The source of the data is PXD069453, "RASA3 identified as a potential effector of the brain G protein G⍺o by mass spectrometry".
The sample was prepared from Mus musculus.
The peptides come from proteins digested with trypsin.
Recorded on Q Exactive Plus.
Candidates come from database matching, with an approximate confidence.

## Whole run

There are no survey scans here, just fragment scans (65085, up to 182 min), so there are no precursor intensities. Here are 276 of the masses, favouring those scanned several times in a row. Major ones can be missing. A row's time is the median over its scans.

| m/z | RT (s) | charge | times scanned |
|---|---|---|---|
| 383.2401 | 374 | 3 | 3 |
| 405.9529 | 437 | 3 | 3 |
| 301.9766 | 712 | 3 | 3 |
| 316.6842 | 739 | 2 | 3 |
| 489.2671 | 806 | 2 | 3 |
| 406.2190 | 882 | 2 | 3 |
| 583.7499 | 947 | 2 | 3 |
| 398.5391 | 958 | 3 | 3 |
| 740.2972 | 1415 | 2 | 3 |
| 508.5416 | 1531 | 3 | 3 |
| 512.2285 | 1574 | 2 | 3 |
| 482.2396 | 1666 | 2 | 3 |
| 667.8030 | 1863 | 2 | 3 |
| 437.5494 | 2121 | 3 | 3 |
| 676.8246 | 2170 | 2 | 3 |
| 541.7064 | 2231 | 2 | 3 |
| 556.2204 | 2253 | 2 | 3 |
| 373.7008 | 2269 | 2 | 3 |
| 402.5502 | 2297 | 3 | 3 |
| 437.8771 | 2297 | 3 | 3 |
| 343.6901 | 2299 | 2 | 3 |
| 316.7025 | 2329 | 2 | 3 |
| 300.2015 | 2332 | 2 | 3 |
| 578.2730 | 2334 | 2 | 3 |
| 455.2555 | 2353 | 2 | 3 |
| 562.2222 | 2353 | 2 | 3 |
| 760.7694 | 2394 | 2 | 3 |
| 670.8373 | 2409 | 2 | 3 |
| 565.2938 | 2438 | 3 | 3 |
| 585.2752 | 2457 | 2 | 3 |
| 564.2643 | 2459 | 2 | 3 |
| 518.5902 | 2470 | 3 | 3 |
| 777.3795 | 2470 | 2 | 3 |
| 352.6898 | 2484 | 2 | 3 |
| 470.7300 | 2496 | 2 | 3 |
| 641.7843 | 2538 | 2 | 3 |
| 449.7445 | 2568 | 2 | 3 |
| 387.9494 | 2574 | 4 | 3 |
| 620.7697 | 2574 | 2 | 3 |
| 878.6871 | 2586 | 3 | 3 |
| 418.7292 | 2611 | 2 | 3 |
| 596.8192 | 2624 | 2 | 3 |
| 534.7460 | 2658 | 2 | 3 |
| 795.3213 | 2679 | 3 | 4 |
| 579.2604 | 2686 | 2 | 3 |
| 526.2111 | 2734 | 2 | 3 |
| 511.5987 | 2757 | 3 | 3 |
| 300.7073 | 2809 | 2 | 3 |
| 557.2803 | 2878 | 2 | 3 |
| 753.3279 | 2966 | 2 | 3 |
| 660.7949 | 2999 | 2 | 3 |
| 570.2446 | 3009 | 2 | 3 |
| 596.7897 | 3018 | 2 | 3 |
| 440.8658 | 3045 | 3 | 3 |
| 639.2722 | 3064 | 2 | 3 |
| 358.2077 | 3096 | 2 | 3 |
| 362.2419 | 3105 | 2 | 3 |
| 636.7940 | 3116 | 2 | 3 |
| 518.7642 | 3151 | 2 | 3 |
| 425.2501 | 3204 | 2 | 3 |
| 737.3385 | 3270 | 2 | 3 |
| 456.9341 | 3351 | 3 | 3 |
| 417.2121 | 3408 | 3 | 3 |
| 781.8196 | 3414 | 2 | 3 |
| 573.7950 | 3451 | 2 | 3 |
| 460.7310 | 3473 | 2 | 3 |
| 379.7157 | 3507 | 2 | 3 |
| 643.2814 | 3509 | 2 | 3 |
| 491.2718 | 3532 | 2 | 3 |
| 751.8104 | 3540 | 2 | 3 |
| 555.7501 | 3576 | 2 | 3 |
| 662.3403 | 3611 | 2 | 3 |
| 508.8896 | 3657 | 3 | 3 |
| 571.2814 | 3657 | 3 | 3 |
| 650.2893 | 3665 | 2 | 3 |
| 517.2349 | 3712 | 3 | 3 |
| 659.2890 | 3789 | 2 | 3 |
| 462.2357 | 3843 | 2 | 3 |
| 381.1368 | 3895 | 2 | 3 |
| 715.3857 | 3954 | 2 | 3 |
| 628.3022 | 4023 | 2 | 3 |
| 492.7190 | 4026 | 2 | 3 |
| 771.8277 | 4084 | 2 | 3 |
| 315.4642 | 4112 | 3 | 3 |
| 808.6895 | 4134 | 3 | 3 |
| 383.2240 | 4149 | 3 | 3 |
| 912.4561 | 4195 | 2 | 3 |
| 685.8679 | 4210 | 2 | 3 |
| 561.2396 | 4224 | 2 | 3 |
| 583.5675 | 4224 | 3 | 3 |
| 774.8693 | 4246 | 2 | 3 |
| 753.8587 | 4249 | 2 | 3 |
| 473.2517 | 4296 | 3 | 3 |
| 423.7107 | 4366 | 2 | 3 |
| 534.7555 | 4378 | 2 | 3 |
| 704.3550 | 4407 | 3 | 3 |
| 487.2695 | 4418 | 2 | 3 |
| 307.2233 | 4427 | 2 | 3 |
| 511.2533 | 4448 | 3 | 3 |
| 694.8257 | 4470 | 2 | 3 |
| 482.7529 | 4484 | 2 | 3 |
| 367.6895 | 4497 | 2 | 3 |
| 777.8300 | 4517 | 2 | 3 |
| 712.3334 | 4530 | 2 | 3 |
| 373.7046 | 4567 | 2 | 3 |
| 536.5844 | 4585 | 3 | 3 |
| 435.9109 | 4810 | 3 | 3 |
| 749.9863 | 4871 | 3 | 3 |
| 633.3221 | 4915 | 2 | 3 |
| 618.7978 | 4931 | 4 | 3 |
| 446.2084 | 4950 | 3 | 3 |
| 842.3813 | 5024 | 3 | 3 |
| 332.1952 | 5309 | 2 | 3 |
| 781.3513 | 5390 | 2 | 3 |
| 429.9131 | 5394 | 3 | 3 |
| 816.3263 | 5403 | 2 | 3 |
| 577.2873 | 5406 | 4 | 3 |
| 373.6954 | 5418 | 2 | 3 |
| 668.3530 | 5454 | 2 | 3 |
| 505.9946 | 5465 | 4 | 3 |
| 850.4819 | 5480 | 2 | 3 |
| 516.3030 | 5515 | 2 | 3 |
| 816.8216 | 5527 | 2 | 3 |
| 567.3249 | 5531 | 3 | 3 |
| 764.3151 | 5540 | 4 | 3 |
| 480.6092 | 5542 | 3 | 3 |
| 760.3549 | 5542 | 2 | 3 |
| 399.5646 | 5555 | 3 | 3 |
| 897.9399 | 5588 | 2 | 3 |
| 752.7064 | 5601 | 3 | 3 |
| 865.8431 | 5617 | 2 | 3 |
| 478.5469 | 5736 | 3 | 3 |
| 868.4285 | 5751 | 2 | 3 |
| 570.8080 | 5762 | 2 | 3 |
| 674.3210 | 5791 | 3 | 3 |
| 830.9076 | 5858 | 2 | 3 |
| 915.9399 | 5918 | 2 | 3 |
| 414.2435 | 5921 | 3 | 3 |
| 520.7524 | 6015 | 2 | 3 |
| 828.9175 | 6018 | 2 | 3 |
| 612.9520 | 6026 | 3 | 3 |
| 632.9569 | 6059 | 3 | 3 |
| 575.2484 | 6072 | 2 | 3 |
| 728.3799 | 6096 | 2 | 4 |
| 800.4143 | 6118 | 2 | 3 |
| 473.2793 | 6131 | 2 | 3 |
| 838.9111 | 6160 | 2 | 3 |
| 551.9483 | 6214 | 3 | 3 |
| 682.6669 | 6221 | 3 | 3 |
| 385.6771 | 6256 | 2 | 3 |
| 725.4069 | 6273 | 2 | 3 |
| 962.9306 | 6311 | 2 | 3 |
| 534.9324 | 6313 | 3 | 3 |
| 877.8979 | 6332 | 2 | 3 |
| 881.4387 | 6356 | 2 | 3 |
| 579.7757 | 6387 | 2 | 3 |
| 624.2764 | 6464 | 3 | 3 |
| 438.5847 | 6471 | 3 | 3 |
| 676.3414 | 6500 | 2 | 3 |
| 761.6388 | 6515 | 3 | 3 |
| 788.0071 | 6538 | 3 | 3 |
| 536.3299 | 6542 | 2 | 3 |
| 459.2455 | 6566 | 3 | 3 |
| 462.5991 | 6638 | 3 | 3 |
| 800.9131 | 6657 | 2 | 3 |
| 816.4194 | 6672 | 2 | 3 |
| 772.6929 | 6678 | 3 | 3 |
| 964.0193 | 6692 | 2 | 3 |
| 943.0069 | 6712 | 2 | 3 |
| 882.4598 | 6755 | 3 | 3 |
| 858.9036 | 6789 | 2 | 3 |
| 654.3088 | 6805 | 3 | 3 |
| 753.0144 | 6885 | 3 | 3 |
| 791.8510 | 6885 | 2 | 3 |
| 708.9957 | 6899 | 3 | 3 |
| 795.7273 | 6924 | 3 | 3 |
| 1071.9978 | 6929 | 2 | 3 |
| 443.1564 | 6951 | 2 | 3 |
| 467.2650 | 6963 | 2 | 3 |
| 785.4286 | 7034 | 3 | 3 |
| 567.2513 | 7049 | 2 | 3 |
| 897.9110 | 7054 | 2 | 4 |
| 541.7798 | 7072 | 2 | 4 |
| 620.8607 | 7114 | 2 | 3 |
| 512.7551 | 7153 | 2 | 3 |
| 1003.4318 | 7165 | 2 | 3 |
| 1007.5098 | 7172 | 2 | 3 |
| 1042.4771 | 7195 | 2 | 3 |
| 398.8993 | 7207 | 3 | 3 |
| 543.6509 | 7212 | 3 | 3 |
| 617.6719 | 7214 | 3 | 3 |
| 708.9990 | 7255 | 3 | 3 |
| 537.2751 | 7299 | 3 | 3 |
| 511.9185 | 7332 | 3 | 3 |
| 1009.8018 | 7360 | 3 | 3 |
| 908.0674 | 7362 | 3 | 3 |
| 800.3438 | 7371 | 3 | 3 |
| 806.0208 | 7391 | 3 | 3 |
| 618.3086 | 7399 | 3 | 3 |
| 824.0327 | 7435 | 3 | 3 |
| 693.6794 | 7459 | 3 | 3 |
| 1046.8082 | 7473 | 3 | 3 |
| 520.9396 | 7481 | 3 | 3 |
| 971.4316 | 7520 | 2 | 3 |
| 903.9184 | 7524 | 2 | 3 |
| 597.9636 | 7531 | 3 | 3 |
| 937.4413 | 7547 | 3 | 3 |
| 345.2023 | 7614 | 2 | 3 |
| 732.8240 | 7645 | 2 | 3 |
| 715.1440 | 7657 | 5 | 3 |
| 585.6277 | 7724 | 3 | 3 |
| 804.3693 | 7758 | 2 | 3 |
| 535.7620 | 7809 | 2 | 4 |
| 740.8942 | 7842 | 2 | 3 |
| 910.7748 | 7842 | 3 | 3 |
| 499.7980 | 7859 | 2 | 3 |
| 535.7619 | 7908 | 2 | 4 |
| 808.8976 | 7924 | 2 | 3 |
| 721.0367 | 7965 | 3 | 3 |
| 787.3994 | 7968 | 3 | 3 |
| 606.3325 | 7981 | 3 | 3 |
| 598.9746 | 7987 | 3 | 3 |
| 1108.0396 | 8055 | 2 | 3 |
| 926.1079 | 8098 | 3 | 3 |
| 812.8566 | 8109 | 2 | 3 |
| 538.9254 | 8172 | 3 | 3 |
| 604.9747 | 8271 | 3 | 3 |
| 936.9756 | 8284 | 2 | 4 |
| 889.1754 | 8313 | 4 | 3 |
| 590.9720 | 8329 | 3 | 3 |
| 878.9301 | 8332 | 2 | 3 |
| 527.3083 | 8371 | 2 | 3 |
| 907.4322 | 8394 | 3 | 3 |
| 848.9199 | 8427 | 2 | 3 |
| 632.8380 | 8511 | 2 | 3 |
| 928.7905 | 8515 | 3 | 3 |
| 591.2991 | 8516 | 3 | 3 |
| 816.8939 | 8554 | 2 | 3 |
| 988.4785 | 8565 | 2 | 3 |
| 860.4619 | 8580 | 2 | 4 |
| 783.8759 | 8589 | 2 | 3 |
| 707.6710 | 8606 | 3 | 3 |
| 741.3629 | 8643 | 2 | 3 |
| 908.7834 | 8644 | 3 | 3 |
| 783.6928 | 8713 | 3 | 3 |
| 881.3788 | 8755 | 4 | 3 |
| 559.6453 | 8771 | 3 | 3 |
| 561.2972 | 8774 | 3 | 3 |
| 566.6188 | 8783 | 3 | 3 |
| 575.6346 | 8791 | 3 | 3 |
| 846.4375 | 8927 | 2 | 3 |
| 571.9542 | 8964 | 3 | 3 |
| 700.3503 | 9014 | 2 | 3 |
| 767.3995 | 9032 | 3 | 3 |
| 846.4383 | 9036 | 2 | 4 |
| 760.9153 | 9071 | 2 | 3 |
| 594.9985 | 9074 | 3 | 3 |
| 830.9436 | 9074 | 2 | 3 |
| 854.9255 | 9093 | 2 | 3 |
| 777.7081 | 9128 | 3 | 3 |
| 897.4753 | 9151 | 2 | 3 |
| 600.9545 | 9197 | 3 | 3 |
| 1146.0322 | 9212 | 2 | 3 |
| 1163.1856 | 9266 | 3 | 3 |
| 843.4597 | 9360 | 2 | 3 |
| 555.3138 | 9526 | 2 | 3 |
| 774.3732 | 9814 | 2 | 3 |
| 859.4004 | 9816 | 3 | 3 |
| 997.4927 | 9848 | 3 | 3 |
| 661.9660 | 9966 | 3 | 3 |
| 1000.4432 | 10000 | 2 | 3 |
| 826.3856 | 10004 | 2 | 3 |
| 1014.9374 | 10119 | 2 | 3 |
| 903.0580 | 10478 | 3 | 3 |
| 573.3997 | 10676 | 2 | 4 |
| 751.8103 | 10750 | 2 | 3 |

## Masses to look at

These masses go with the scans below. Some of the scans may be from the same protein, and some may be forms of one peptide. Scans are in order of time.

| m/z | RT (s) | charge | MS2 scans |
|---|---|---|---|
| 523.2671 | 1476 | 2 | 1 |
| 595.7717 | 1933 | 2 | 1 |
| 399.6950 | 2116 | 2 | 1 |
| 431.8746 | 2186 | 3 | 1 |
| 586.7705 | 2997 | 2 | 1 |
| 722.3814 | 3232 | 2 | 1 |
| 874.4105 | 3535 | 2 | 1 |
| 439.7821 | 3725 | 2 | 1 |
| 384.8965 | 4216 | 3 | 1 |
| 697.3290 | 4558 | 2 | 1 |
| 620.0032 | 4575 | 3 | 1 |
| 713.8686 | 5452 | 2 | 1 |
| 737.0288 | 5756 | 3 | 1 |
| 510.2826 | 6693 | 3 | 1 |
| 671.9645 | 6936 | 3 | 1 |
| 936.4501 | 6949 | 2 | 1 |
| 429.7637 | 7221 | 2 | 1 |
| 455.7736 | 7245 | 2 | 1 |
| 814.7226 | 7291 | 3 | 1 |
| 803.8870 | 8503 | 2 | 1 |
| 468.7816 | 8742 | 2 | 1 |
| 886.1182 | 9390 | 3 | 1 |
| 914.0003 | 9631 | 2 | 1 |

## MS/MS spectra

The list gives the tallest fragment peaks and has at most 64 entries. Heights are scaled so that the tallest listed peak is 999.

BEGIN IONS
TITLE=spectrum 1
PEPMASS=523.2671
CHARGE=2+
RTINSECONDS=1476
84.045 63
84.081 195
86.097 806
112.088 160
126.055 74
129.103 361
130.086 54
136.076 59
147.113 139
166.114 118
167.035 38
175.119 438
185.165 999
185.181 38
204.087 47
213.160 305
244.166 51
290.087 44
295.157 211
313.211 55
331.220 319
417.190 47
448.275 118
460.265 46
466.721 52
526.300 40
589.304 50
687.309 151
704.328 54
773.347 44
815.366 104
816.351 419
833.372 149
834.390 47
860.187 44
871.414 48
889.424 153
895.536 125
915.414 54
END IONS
Leading candidate: LVEDEERR [99%]
Labelled peaks: 84.045 is imm. E-H2O | 86.097 is imm. L/I | 112.088 is imm. R-NH3 | 175.119 is y1 | 185.165 is a2 | 213.160 is b2 | 295.157 is y4++ | 313.211 is y2-H2O | 331.220 is y2 | 417.190 is y6++ | 460.265 is y3 | 466.721 is y7++ | 589.304 is y4 | 687.309 is y5-NH3 | 704.328 is y5 | 815.366 is y6-H2O | 816.351 is y6-NH3 | 833.372 is y6 | 871.414 is b7 | 915.414 is y7-NH3

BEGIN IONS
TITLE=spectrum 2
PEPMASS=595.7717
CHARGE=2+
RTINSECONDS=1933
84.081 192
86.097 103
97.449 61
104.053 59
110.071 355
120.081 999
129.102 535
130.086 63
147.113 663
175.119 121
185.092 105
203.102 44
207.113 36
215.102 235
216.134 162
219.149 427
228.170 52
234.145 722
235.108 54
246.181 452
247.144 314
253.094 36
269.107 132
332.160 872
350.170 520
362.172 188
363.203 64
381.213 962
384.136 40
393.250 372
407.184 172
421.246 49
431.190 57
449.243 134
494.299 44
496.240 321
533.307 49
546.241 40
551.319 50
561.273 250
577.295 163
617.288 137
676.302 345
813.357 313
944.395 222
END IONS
Leading candidate: VFMHDNSQGR [99%]
Labelled peaks: 104.053 is imm. M | 110.071 is imm. H | 120.081 is imm. F | 175.119 is y1 | 219.149 is a2 | 247.144 is b2 | 384.136 is MHD internal | 407.184 is y7++ | 546.241 is y9++ | 561.273 is y5 | 676.302 is y6 | 813.357 is y7 | 944.395 is y8

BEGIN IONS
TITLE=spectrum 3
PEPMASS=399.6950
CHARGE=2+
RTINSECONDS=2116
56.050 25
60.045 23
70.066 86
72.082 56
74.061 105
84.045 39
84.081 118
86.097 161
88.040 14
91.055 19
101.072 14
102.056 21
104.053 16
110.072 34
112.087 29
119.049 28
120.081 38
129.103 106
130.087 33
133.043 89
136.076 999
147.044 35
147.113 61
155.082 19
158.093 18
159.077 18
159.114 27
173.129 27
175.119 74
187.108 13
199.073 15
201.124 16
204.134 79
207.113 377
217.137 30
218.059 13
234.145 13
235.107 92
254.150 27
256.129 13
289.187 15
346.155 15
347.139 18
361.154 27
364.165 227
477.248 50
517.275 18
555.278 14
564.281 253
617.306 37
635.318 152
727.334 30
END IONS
Leading candidate: YASLC[+57.0215]GK [99%]
Labelled peaks: 60.045 is imm. S | 84.081 is imm. K-NH3 | 86.097 is imm. L/I | 129.103 is y1-H2O | 130.087 is y1-NH3 | 133.043 is imm. C(cam) | 136.076 is imm. Y | 147.113 is y1 | 159.077 is AS internal | 173.129 is SL-CO internal | 187.108 is y2-NH3 | 201.124 is SL internal | 204.134 is y2 | 207.113 is a2 | 218.059 is C[+57.0215]G internal | 235.107 is b2 | 346.155 is y3-H2O | 347.139 is y3-NH3 | 361.154 is SLC[+57.0215] internal | 364.165 is y3 | 477.248 is y4 | 564.281 is y5 | 617.306 is y6-H2O | 635.318 is y6

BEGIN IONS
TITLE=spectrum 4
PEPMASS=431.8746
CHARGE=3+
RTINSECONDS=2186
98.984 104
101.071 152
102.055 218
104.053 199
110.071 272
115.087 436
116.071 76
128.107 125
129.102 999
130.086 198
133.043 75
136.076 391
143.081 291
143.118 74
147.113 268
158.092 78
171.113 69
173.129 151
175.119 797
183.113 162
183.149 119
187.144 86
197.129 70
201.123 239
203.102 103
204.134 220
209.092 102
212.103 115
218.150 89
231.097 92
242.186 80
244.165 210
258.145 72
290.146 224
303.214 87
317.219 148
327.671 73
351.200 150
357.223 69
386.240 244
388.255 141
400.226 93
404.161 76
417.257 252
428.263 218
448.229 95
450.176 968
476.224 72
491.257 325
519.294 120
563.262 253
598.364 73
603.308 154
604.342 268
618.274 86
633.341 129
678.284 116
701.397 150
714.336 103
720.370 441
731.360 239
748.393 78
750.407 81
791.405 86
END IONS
Leading candidate: LKTEGSDLC[+57.0215]DR [98%]
Labelled peaks: 102.055 is imm. E | 133.043 is imm. C(cam) | 158.092 is y1-NH3 | 175.119 is y1 | 242.186 is b2 | 290.146 is y2 | 450.176 is y3 | 563.262 is y4 | 678.284 is y5 | 714.336 is b7-NH3 | 731.360 is b7

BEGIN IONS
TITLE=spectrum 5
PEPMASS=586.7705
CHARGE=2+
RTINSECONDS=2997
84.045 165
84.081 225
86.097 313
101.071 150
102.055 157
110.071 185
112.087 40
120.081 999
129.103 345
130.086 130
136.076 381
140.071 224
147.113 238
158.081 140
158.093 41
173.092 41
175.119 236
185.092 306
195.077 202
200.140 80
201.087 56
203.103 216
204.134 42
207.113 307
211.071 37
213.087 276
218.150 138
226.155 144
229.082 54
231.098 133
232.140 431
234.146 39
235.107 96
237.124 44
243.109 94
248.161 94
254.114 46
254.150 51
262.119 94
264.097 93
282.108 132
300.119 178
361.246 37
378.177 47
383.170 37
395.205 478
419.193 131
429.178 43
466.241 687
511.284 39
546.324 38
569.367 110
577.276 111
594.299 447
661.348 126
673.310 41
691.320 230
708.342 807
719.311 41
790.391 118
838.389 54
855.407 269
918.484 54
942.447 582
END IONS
Leading candidate: ETSFNQAYGR [99%]
Labelled peaks: 84.045 is imm. E-H2O | 101.071 is imm. Q | 102.055 is a1 | 112.087 is imm. R-NH3 | 120.081 is imm. F | 136.076 is imm. Y | 158.093 is y1-NH3 | 175.119 is y1 | 203.103 is a2 | 207.113 is SF-CO internal | 213.087 is b2-H2O | 231.098 is b2 | 232.140 is y2 | 235.107 is SF internal | 243.109 is NQ internal | 262.119 is FN internal | 300.119 is b3-H2O | 378.177 is y3-NH3 | 395.205 is y3 | 466.241 is y4 | 577.276 is y5-NH3 | 594.299 is y5 | 691.320 is y6-NH3 | 708.342 is y6 | 838.389 is y7-NH3 | 855.407 is y7 | 942.447 is y8

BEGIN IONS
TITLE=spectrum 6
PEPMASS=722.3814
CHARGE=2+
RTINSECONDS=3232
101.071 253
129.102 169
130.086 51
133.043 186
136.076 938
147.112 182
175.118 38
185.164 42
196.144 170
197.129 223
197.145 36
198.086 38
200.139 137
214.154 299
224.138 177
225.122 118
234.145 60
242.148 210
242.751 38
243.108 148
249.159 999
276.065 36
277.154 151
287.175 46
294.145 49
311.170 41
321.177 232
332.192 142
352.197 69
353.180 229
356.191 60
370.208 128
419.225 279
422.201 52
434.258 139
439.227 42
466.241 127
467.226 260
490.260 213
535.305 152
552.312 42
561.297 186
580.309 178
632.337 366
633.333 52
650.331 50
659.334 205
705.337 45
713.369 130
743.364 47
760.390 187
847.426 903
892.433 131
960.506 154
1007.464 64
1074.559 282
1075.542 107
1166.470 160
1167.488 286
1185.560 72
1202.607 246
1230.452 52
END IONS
Leading candidate: QLQNISQAAASGGAK [99%]
Labelled peaks: 101.071 is a1 | 129.102 is y1-H2O | 130.086 is y1-NH3 | 147.112 is y1 | 200.139 is y2-H2O | 214.154 is a2 | 224.138 is b2-H2O | 225.122 is b2-NH3 | 242.148 is b2 | 243.108 is QN internal | 332.192 is y4 | 352.197 is b3-H2O | 353.180 is b3-NH3 | 356.191 is LQN internal | 370.208 is b3 | 419.225 is y5 | 466.241 is b4-H2O | 467.226 is b4-NH3 | 490.260 is y6 | 561.297 is y7 | 580.309 is b5-NH3 | 632.337 is y8 | 713.369 is p-H2O++ | 743.364 is y9-NH3 | 760.390 is y9 | 847.426 is y10 | 960.506 is y11 | 1074.559 is y12 | 1202.607 is y13

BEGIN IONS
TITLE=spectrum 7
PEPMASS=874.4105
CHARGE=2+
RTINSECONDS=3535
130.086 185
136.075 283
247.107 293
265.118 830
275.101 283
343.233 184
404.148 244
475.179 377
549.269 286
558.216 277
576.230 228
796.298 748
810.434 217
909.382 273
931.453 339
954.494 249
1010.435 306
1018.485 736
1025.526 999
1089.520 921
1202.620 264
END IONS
Leading candidate: SSQGDALASGPVETGPM[+15.9949]K [90%]
Labelled peaks: 130.086 is y1-NH3 | 475.179 is b5 | 549.269 is y5 | 810.434 is y8-CH4SO | 931.453 is y9 | 1018.485 is y10 | 1025.526 is y11-CH4SO | 1089.520 is y11

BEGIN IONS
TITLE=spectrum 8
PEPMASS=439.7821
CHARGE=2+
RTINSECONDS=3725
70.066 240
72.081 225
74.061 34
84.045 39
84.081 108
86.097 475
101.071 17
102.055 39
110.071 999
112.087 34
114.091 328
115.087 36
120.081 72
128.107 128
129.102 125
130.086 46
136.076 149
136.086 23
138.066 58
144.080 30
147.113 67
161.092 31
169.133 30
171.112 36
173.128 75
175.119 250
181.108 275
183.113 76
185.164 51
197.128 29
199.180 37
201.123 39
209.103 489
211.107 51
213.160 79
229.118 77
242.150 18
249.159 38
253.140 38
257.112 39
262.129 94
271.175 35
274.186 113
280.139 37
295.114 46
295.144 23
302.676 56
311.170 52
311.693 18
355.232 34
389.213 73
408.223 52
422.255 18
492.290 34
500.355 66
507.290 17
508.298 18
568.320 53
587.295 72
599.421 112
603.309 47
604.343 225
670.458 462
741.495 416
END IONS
Leading candidate: HAAVLVLR [99%]
Labelled peaks: 72.081 is imm. V | 86.097 is imm. L/I | 110.071 is imm. H | 112.087 is imm. R-NH3 | 171.112 is AV internal | 175.119 is y1 | 181.108 is a2 | 185.164 is VL-CO internal | 209.103 is b2 | 213.160 is VL internal | 242.150 is AAV internal | 262.129 is b3-H2O | 271.175 is y2-NH3 | 280.139 is b3 | 355.232 is AAVL internal | 492.290 is b5 | 500.355 is y4 | 599.421 is y5 | 670.458 is y6 | 741.495 is y7

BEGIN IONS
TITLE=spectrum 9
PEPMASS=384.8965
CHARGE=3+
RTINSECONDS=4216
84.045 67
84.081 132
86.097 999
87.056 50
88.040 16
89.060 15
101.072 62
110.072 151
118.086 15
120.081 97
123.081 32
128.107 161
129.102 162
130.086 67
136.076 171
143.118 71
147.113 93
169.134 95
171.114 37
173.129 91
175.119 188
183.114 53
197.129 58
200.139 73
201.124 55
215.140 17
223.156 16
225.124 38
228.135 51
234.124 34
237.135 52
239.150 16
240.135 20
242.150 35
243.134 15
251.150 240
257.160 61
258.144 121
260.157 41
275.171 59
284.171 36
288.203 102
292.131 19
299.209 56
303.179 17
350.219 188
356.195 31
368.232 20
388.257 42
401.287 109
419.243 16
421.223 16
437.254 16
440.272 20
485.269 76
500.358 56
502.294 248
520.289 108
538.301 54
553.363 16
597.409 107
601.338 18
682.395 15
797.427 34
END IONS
Leading candidate: LHVSTINLQK [99%]
Labelled peaks: 84.045 is imm. Q-NH3 | 84.081 is imm. K-NH3 | 86.097 is imm. L/I | 87.056 is imm. N | 101.072 is imm. Q | 110.072 is imm. H | 129.102 is y1-H2O | 130.086 is y1-NH3 | 147.113 is y1 | 197.129 is TI-H2O internal | 200.139 is IN-CO internal | 215.140 is TI internal | 223.156 is a2 | 228.135 is IN internal | 237.135 is HV internal | 242.150 is LQ internal | 251.150 is b2 | 257.160 is y2-H2O | 258.144 is y2-NH3 | 275.171 is y2 | 350.219 is b3 | 356.195 is NLQ internal | 388.257 is y3 | 419.243 is b4-H2O | 437.254 is b4 | 485.269 is y4-NH3 | 502.294 is y4 | 520.289 is y9++ | 538.301 is b5

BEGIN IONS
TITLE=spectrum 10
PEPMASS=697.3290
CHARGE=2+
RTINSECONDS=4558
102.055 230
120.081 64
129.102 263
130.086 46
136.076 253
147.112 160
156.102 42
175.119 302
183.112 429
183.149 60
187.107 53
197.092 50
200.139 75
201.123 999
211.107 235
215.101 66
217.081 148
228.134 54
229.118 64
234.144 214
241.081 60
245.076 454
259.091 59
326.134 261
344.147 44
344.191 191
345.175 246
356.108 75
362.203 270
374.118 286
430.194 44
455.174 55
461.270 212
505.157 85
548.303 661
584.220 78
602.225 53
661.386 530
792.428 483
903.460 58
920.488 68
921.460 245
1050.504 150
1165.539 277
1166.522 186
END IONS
Leading candidate: EVDEQ[+0.9840]MLSVQSK [99%]
Labelled peaks: 102.055 is a1 | 129.102 is y1-H2O | 130.086 is y1-NH3 | 147.112 is y1 | 187.107 is SV internal | 200.139 is VQ-CO internal | 201.123 is a2 | 211.107 is b2-H2O | 215.101 is VD internal | 217.081 is DE-CO internal | 228.134 is VQ internal | 229.118 is b2 | 234.144 is y2 | 241.081 is EQ[+0.9840]-H2O internal | 245.076 is DE internal | 259.091 is EQ[+0.9840] internal | 326.134 is b3-H2O | 344.147 is b3 | 344.191 is y3-H2O | 345.175 is y3-NH3 | 356.108 is DEQ[+0.9840]-H2O internal | 362.203 is y3 | 374.118 is DEQ[+0.9840] internal | 455.174 is b4-H2O | 461.270 is y4 | 505.157 is DEQ[+0.9840]M internal | 548.303 is y5 | 584.220 is b5-H2O | 602.225 is b5 | 661.386 is y6 | 792.428 is y7 | 903.460 is y8-H2O | 921.460 is y8 | 1050.504 is y9 | 1165.539 is y10

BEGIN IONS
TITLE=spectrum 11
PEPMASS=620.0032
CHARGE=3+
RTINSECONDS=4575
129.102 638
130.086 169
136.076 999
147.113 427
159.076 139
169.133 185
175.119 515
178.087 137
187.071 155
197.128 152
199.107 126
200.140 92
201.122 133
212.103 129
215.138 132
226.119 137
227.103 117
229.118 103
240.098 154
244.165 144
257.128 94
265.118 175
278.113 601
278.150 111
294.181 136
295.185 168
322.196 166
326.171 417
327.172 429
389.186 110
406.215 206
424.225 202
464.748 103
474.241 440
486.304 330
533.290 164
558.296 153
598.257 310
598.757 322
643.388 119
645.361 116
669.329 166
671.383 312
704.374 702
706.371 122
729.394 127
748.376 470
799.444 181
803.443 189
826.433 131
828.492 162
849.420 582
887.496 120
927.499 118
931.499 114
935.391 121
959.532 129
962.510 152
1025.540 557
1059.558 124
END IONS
Leading candidate: RKDSAIQQQVANLQMK [99%]
Labelled peaks: 129.102 is y1-H2O | 130.086 is y1-NH3 | 147.113 is y1 | 278.150 is y2 | 389.186 is y3-NH3 | 406.215 is y3 | 558.296 is b5 | 643.388 is a6 | 671.383 is b6 | 704.374 is y6 | 799.444 is b7 | 803.443 is y7 | 927.499 is b8 | 931.499 is y8 | 1059.558 is y9

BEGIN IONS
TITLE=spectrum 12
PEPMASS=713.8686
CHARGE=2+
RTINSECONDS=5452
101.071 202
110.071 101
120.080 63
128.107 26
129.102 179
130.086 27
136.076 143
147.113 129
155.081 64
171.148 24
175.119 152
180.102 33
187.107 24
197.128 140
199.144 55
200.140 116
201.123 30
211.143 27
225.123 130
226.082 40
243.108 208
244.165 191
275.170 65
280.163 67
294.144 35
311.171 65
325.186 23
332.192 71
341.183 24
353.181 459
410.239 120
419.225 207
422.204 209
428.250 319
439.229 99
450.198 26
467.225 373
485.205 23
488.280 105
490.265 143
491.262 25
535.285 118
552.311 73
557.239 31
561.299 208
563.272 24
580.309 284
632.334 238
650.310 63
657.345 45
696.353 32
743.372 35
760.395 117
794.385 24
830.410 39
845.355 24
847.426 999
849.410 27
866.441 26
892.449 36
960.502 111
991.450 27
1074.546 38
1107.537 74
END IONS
Relative to scan 6, this peptide measures about 17.03 Da lighter. Shared peaks include that scan's y5, y6, y7, y8, y9, y10, y11 and y12. Shifted by that mass: that scan's b2 to 225.123, b3 to 353.181.
Leading candidate: [-17.0265]-QLQNISQAAASGGAK [99%]
Labelled peaks: 101.071 is imm. Q | 129.102 is y1-H2O | 130.086 is y1-NH3 | 147.113 is y1 | 197.128 is a2 | 200.140 is y2-H2O | 201.123 is y2-NH3 | 225.123 is b2 | 243.108 is QN internal | 275.170 is y3 | 325.186 is a3 | 332.192 is y4 | 353.181 is b3 | 419.225 is y5 | 439.229 is a4 | 450.198 is b4-NH3 | 467.225 is b4 | 490.265 is y6 | 552.311 is a5 | 561.299 is y7 | 580.309 is b5 | 632.334 is y8 | 650.310 is b6-NH3 | 743.372 is y9-NH3 | 760.395 is y9 | 847.426 is y10 | 849.410 is b8-NH3 | 866.441 is b8 | 960.502 is y11 | 1074.546 is y12

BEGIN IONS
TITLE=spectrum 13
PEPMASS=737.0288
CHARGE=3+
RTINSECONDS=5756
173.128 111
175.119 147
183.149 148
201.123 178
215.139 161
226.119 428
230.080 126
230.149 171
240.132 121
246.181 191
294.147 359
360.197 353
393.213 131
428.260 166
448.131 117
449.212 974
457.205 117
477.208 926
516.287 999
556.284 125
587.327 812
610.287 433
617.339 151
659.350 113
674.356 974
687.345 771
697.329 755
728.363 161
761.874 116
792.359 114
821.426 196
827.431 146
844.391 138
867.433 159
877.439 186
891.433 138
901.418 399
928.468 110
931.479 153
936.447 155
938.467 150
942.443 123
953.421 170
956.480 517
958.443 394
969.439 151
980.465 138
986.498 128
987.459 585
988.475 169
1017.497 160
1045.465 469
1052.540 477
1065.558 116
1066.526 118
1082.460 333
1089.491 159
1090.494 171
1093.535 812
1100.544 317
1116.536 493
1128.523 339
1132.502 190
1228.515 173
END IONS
Leading candidate: [-17.0265]-QLDHPLPTAHPQVTYAYM[+15.9949]K [90%]
Labelled peaks: 230.149 is y2-CH4SO | 294.147 is y2 | 393.213 is y3-CH4SO | 449.212 is a4 | 457.205 is y3 | 477.208 is b4 | 617.339 is PLPTAH internal | 659.350 is a6 | 687.345 is b6 | 728.363 is y6-CH4SO | 761.874 is y13++ | 792.359 is y6 | 827.431 is y7-CH4SO | 867.433 is b8-H2O | 891.433 is y7 | 938.467 is b9-H2O | 956.480 is b9 | 1052.540 is y9-CH4SO | 1093.535 is b10 | 1116.536 is y9

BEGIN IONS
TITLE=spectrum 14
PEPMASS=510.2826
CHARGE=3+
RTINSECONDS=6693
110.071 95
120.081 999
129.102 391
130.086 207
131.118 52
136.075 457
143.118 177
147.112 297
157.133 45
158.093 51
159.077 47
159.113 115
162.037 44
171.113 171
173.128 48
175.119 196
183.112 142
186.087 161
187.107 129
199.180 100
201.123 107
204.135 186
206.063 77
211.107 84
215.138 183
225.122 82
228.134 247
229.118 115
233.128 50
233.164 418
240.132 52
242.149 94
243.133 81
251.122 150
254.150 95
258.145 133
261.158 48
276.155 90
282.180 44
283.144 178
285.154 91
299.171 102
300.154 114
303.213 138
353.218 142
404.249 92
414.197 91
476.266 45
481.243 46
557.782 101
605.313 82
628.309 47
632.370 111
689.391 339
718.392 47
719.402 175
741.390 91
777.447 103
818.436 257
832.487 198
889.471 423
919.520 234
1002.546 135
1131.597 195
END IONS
Leading candidate: INAVELAEGSLEKR [99%]
Labelled peaks: 158.093 is y1-NH3 | 175.119 is y1 | 211.107 is b2-NH3 | 228.134 is b2 | 240.132 is GSL-H2O internal | 258.145 is GSL internal | 285.154 is NAV internal | 299.171 is b3 | 300.154 is AVE internal | 303.213 is y2 | 414.197 is NAVE internal | 632.370 is y5 | 689.391 is y6 | 818.436 is y7 | 889.471 is y8 | 1002.546 is y9 | 1131.597 is y10

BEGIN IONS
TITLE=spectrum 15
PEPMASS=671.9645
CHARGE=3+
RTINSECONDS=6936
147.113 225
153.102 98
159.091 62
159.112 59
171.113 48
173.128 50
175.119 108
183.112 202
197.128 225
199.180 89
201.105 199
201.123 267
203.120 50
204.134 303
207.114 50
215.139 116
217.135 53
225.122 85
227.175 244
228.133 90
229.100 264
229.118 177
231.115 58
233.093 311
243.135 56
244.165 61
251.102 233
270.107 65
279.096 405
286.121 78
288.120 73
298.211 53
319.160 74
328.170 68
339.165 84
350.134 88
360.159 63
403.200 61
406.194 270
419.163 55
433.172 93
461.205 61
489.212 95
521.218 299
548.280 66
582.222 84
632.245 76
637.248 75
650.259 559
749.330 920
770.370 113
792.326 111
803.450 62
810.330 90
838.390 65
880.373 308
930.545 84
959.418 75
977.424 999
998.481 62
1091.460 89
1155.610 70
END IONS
Leading candidate: YDATMVEINPMVEDSDGK [99%]
Labelled peaks: 147.113 is y1 | 201.105 is PM-CO internal | 201.123 is VE-CO internal | 203.120 is MV-CO internal | 204.134 is y2 | 215.139 is EI-CO internal | 225.122 is EI-H2O internal | 228.133 is IN internal | 229.100 is PM internal | 229.118 is VE internal | 231.115 is MV internal | 233.093 is TM internal | 243.135 is EI internal | 251.102 is a2 | 270.107 is DAT-H2O internal | 279.096 is b2 | 288.120 is DAT internal | 319.160 is y3 | 328.170 is PMV internal | 350.134 is b3 | 360.159 is MVE internal | 403.200 is ATMV internal | 406.194 is y4 | 433.172 is b4-H2O | 461.205 is TMVE internal | 489.212 is y9++ | 521.218 is y5 | 582.222 is b5 | 632.245 is y6-H2O | 650.259 is y6 | 749.330 is y7 | 792.326 is b7-H2O | 810.330 is b7 | 880.373 is y8 | 959.418 is y9-H2O | 977.424 is y9 | 1091.460 is y10

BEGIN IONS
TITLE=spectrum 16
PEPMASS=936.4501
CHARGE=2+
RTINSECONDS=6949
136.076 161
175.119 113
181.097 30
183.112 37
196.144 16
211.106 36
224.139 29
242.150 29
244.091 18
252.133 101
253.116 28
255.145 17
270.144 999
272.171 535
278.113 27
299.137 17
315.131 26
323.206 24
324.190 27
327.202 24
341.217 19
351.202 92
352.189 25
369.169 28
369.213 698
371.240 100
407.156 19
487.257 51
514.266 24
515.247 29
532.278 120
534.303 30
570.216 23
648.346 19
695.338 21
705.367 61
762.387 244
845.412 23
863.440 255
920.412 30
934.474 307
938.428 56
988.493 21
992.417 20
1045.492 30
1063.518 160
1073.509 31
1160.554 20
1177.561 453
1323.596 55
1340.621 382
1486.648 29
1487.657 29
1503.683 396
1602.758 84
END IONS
Leading candidate: [+42.0106]-INVYYNEATGGNYVPR [65%]
Labelled peaks: 136.076 is imm. Y | 175.119 is y1 | 242.150 is a2 | 244.091 is NE internal | 252.133 is b2-H2O | 253.116 is b2-NH3 | 255.145 is y2-NH3 | 270.144 is b2 | 272.171 is y2 | 278.113 is YN internal | 315.131 is NEA internal | 341.217 is a3 | 351.202 is b3-H2O | 352.189 is b3-NH3 | 369.213 is b3 | 371.240 is y3 | 407.156 is YNE internal | 514.266 is b4-H2O | 515.247 is b4-NH3 | 532.278 is b4 | 534.303 is y4 | 570.216 is YYNE internal | 648.346 is y5 | 695.338 is b5 | 705.367 is y6 | 762.387 is y7 | 863.440 is y8 | 920.412 is b7-H2O | 934.474 is y9 | 938.428 is b7 | 1063.518 is y10 | 1177.561 is y11 | 1323.596 is y12-NH3 | 1340.621 is y12 | 1486.648 is y13-NH3 | 1487.657 is y13-NH3 M+1 | 1503.683 is y13 | 1602.758 is y14

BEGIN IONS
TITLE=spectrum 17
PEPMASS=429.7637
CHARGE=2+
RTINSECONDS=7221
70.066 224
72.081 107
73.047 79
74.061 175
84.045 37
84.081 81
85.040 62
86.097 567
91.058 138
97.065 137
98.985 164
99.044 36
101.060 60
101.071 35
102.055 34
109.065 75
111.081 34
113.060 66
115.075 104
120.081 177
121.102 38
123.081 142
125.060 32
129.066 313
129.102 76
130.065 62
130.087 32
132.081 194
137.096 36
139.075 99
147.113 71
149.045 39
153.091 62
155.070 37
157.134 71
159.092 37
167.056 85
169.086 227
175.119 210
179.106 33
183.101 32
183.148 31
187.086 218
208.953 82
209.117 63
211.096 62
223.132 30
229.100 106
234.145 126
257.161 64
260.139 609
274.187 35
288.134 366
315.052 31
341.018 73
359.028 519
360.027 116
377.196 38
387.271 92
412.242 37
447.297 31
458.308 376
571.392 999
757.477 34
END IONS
Leading candidate: TWLALVR [99%]
Labelled peaks: 72.081 is imm. V | 74.061 is a1 | 86.097 is imm. L/I | 159.092 is imm. W | 175.119 is y1 | 257.161 is y2-NH3 | 260.139 is a2 | 274.187 is y2 | 288.134 is b2 | 387.271 is y3 | 458.308 is y4 | 571.392 is y5 | 757.477 is y6

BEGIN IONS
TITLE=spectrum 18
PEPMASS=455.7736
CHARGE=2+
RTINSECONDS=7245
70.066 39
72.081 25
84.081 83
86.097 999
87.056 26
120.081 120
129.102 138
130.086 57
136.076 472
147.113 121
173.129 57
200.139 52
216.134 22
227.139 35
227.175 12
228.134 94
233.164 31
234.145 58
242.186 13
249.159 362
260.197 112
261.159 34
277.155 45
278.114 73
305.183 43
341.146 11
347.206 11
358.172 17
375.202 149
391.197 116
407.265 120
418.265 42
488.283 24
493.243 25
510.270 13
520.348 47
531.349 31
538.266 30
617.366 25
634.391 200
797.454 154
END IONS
Leading candidate: LYNLFLK [99%]
Labelled peaks: 84.081 is imm. K-NH3 | 86.097 is imm. L/I | 87.056 is imm. N | 120.081 is imm. F | 129.102 is y1-H2O | 130.086 is y1-NH3 | 136.076 is imm. Y | 147.113 is y1 | 200.139 is NL-CO internal | 228.134 is NL internal | 233.164 is LF-CO internal | 242.186 is y2-H2O | 249.159 is a2 | 260.197 is y2 | 261.159 is LF internal | 277.155 is b2 | 278.114 is YN internal | 375.202 is NLF internal | 391.197 is b3 | 407.265 is y3 | 488.283 is NLFL internal | 520.348 is y4 | 538.266 is YNLF internal | 617.366 is y5-NH3 | 634.391 is y5 | 797.454 is y6

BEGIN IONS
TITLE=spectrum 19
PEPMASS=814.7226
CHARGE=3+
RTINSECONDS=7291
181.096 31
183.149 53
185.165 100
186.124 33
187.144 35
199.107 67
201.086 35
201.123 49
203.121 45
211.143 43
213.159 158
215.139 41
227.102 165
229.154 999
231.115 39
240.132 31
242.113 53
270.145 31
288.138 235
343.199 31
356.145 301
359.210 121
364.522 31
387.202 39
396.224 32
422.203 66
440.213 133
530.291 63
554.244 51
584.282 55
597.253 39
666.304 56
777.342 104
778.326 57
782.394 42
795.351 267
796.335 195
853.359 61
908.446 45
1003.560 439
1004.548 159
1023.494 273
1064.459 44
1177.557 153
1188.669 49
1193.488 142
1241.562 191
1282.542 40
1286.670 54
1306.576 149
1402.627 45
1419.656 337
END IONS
Leading candidate: MLSHDPDPNGELLPGSPTPEEPI [90%]
Labelled peaks: 211.143 is y2-H2O | 229.154 is y2 | 242.113 is PGS internal | 356.145 is PEE internal | 440.213 is PGSPT internal | 554.244 is PTPEE internal | 584.282 is y5 | 597.253 is b11++ | 778.326 is b7-H2O | 782.394 is y7 | 796.335 is b7 | 908.446 is y9-H2O | 1023.494 is y10 | 1064.459 is b10 | 1193.488 is b11 | 1306.576 is b12 | 1402.627 is b13-NH3 | 1419.656 is b13

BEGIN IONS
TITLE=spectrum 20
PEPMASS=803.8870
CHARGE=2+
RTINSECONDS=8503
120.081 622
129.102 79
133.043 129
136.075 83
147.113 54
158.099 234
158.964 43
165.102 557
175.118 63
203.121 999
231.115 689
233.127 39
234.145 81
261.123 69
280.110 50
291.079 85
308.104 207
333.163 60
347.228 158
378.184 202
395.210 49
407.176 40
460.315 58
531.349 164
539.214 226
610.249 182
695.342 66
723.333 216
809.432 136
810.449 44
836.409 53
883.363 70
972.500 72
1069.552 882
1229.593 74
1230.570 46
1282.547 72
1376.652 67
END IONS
Leading candidate: MVFC[+57.0215]PYYDAILSK [99%]
Labelled peaks: 120.081 is imm. F | 129.102 is y1-H2O | 133.043 is imm. C(cam) | 136.075 is imm. Y | 147.113 is y1 | 203.121 is a2 | 231.115 is b2 | 233.127 is PY-CO internal | 234.145 is y2 | 261.123 is PY internal | 280.110 is FC[+57.0215]-CO internal | 308.104 is FC[+57.0215] internal | 347.228 is y3 | 378.184 is b3 | 407.176 is VFC[+57.0215] internal | 460.315 is y4 | 531.349 is y5 | 539.214 is PYYD internal | 610.249 is PYYDA internal | 723.333 is PYYDAI internal | 809.432 is y7 | 972.500 is y8 | 1069.552 is y9 | 1229.593 is y10 | 1376.652 is y11

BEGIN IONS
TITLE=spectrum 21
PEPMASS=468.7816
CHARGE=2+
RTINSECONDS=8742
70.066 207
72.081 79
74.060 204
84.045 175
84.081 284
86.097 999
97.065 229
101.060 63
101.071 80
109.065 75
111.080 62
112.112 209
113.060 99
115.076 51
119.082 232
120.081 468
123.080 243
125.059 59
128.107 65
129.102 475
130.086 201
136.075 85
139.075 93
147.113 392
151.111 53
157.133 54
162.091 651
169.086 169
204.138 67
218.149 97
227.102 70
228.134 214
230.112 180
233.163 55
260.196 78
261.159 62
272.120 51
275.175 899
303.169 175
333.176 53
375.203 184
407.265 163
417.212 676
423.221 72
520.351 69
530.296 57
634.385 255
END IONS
Against scan 18, this peptide measures about 26.02 Da heavier. Shared peaks include scan 18's y1, y2, y3, y4 and y5. Shifted by that mass: scan 18's b2 to 303.169, b3 to 417.212.
Leading candidate: [+26.0157]-LYNLFLK [90%]
Labelled peaks: 84.081 is imm. K-NH3 | 86.097 is imm. L/I | 112.112 is a1 | 120.081 is imm. F | 129.102 is y1-H2O | 130.086 is y1-NH3 | 136.075 is imm. Y | 147.113 is y1 | 228.134 is NL internal | 233.163 is LF-CO internal | 260.196 is y2 | 261.159 is LF internal | 275.175 is a2 | 303.169 is b2 | 375.203 is NLF internal | 407.265 is y3 | 417.212 is b3 | 520.351 is y4 | 530.296 is b4 | 634.385 is y5

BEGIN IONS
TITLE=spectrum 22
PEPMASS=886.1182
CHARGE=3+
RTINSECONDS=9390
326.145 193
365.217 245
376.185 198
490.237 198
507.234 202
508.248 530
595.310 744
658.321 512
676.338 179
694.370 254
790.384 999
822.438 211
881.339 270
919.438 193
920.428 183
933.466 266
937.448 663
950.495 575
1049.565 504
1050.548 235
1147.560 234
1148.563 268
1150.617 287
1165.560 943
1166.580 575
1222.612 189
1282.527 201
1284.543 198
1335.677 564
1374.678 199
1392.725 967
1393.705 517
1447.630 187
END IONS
Leading candidate: [+42.0106]-LHGGTPANFLDVGGGATVQQVTEAFK [90%]
Labelled peaks: 365.217 is y3 | 376.185 is FLD internal | 490.237 is b5-H2O | 508.248 is b5 | 595.310 is y5 | 658.321 is b7-H2O | 676.338 is b7 | 694.370 is y6 | 790.384 is b8 | 822.438 is y7 | 919.438 is b9-H2O | 920.428 is b9-NH3 | 933.466 is y8-NH3 | 937.448 is b9 | 950.495 is y8 | 1049.565 is y9 | 1050.548 is b10 | 1147.560 is b11-H2O | 1148.563 is b11-H2O M+1 | 1150.617 is y10 | 1165.560 is b11 | 1335.677 is y13 | 1374.678 is y14-H2O | 1392.725 is y14

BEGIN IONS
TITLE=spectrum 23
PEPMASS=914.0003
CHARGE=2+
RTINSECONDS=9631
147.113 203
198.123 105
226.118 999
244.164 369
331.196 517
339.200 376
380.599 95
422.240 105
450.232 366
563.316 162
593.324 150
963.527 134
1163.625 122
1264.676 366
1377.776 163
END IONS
Leading candidate: [-17.0265]-QLPQLTSLELQYVSPK [99%]
Labelled peaks: 147.113 is y1 | 198.123 is PQ-CO internal | 226.118 is PQ internal | 244.164 is y2 | 331.196 is y3 | 339.200 is LPQ internal | 422.240 is a4 | 450.232 is b4 | 563.316 is b5 | 593.324 is y5 | 1163.625 is y10 | 1264.676 is y11

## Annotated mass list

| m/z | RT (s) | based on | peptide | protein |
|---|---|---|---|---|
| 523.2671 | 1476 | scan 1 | LVEDEERR | Dync1h1 |
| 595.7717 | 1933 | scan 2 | VFMHDNSQGR | Mtor |
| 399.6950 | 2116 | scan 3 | YASLC[+57.0215]GK | Mtor |
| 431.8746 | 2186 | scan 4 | LKTEGSDLC[+57.0215]DR | Rpn1 |
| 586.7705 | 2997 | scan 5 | ETSFNQAYGR | Mtor |
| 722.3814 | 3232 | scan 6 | QLQNISQAAASGGAK | Dync1h1 |
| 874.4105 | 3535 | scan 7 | SSQGDALASGPVETGPM[+15.9949]K | Mtor |
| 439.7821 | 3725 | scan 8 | HAAVLVLR | Mtor |
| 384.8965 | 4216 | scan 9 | LHVSTINLQK | Mtor |
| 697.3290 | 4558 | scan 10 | EVDEQ[+0.9840]MLSVQSK | Tubb4a |
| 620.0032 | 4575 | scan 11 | RKDSAIQQQVANLQMK | Dync1h1 |
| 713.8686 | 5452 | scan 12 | [-17.0265]-QLQNISQAAASGGAK | Dync1h1 |
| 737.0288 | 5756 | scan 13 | [-17.0265]-QLDHPLPTAHPQVTYAYM[+15.9949]K | Mtor |
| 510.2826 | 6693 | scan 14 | INAVELAEGSLEKR | Tcp11l1 |
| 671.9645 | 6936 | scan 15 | YDATMVEINPMVEDSDGK | Sucla2 |
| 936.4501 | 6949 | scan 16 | [+42.0106]-INVYYNEATGGNYVPR (uncertain) | Tubb4a, if the peptide is right |
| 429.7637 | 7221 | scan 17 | TWLALVR | Cpt1c |
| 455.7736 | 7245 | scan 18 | LYNLFLK | Sucla2 |
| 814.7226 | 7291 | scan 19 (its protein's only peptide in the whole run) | MLSHDPDPNGELLPGSPTPEEPI | Slc16a2 (rests on one peptide) |
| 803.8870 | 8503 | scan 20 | MVFC[+57.0215]PYYDAILSK | Tcp11l1 |
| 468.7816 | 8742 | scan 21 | [+26.0157]-LYNLFLK | Sucla2 |
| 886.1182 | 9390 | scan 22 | [+42.0106]-LHGGTPANFLDVGGGATVQQVTEAFK | Sucla2 |
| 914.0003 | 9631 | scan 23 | [-17.0265]-QLPQLTSLELQYVSPK | Mtor |

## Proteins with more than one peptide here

- Scans 1, 6, 11 and 12: 3 peptides of Cytoplasmic dynein 1 heavy chain 1 (Dync1h1, Q9JHU4). These scans cover residues 1225-1240, 2835-2842 and 4486-4500 of its 4644 residues.
- Scans 2, 3, 5, 7, 8, 9, 13 and 23: 8 peptides of Serine/threonine-protein kinase mTOR (Mtor, Q9JLN9). These scans cover residues 166-173, 1081-1090, 1239-1256, 1258-1267, 1656-1662, 1684-1702, 2067-2076 and 2114-2129 of its 2549 residues.
- Scans 14 and 20: 2 peptides of T-complex protein 11-like protein 1 (Tcp11l1, Q8BTG3). These scans cover residues 90-103 and 492-504 of its 509 residues.
- Scans 15, 18, 21 and 22: 3 peptides of Succinate--CoA ligase [ADP-forming] subunit beta, mitochondrial (Sucla2, Q9Z2I9). These scans cover residues 243-267 and 337-362 of its 463 residues.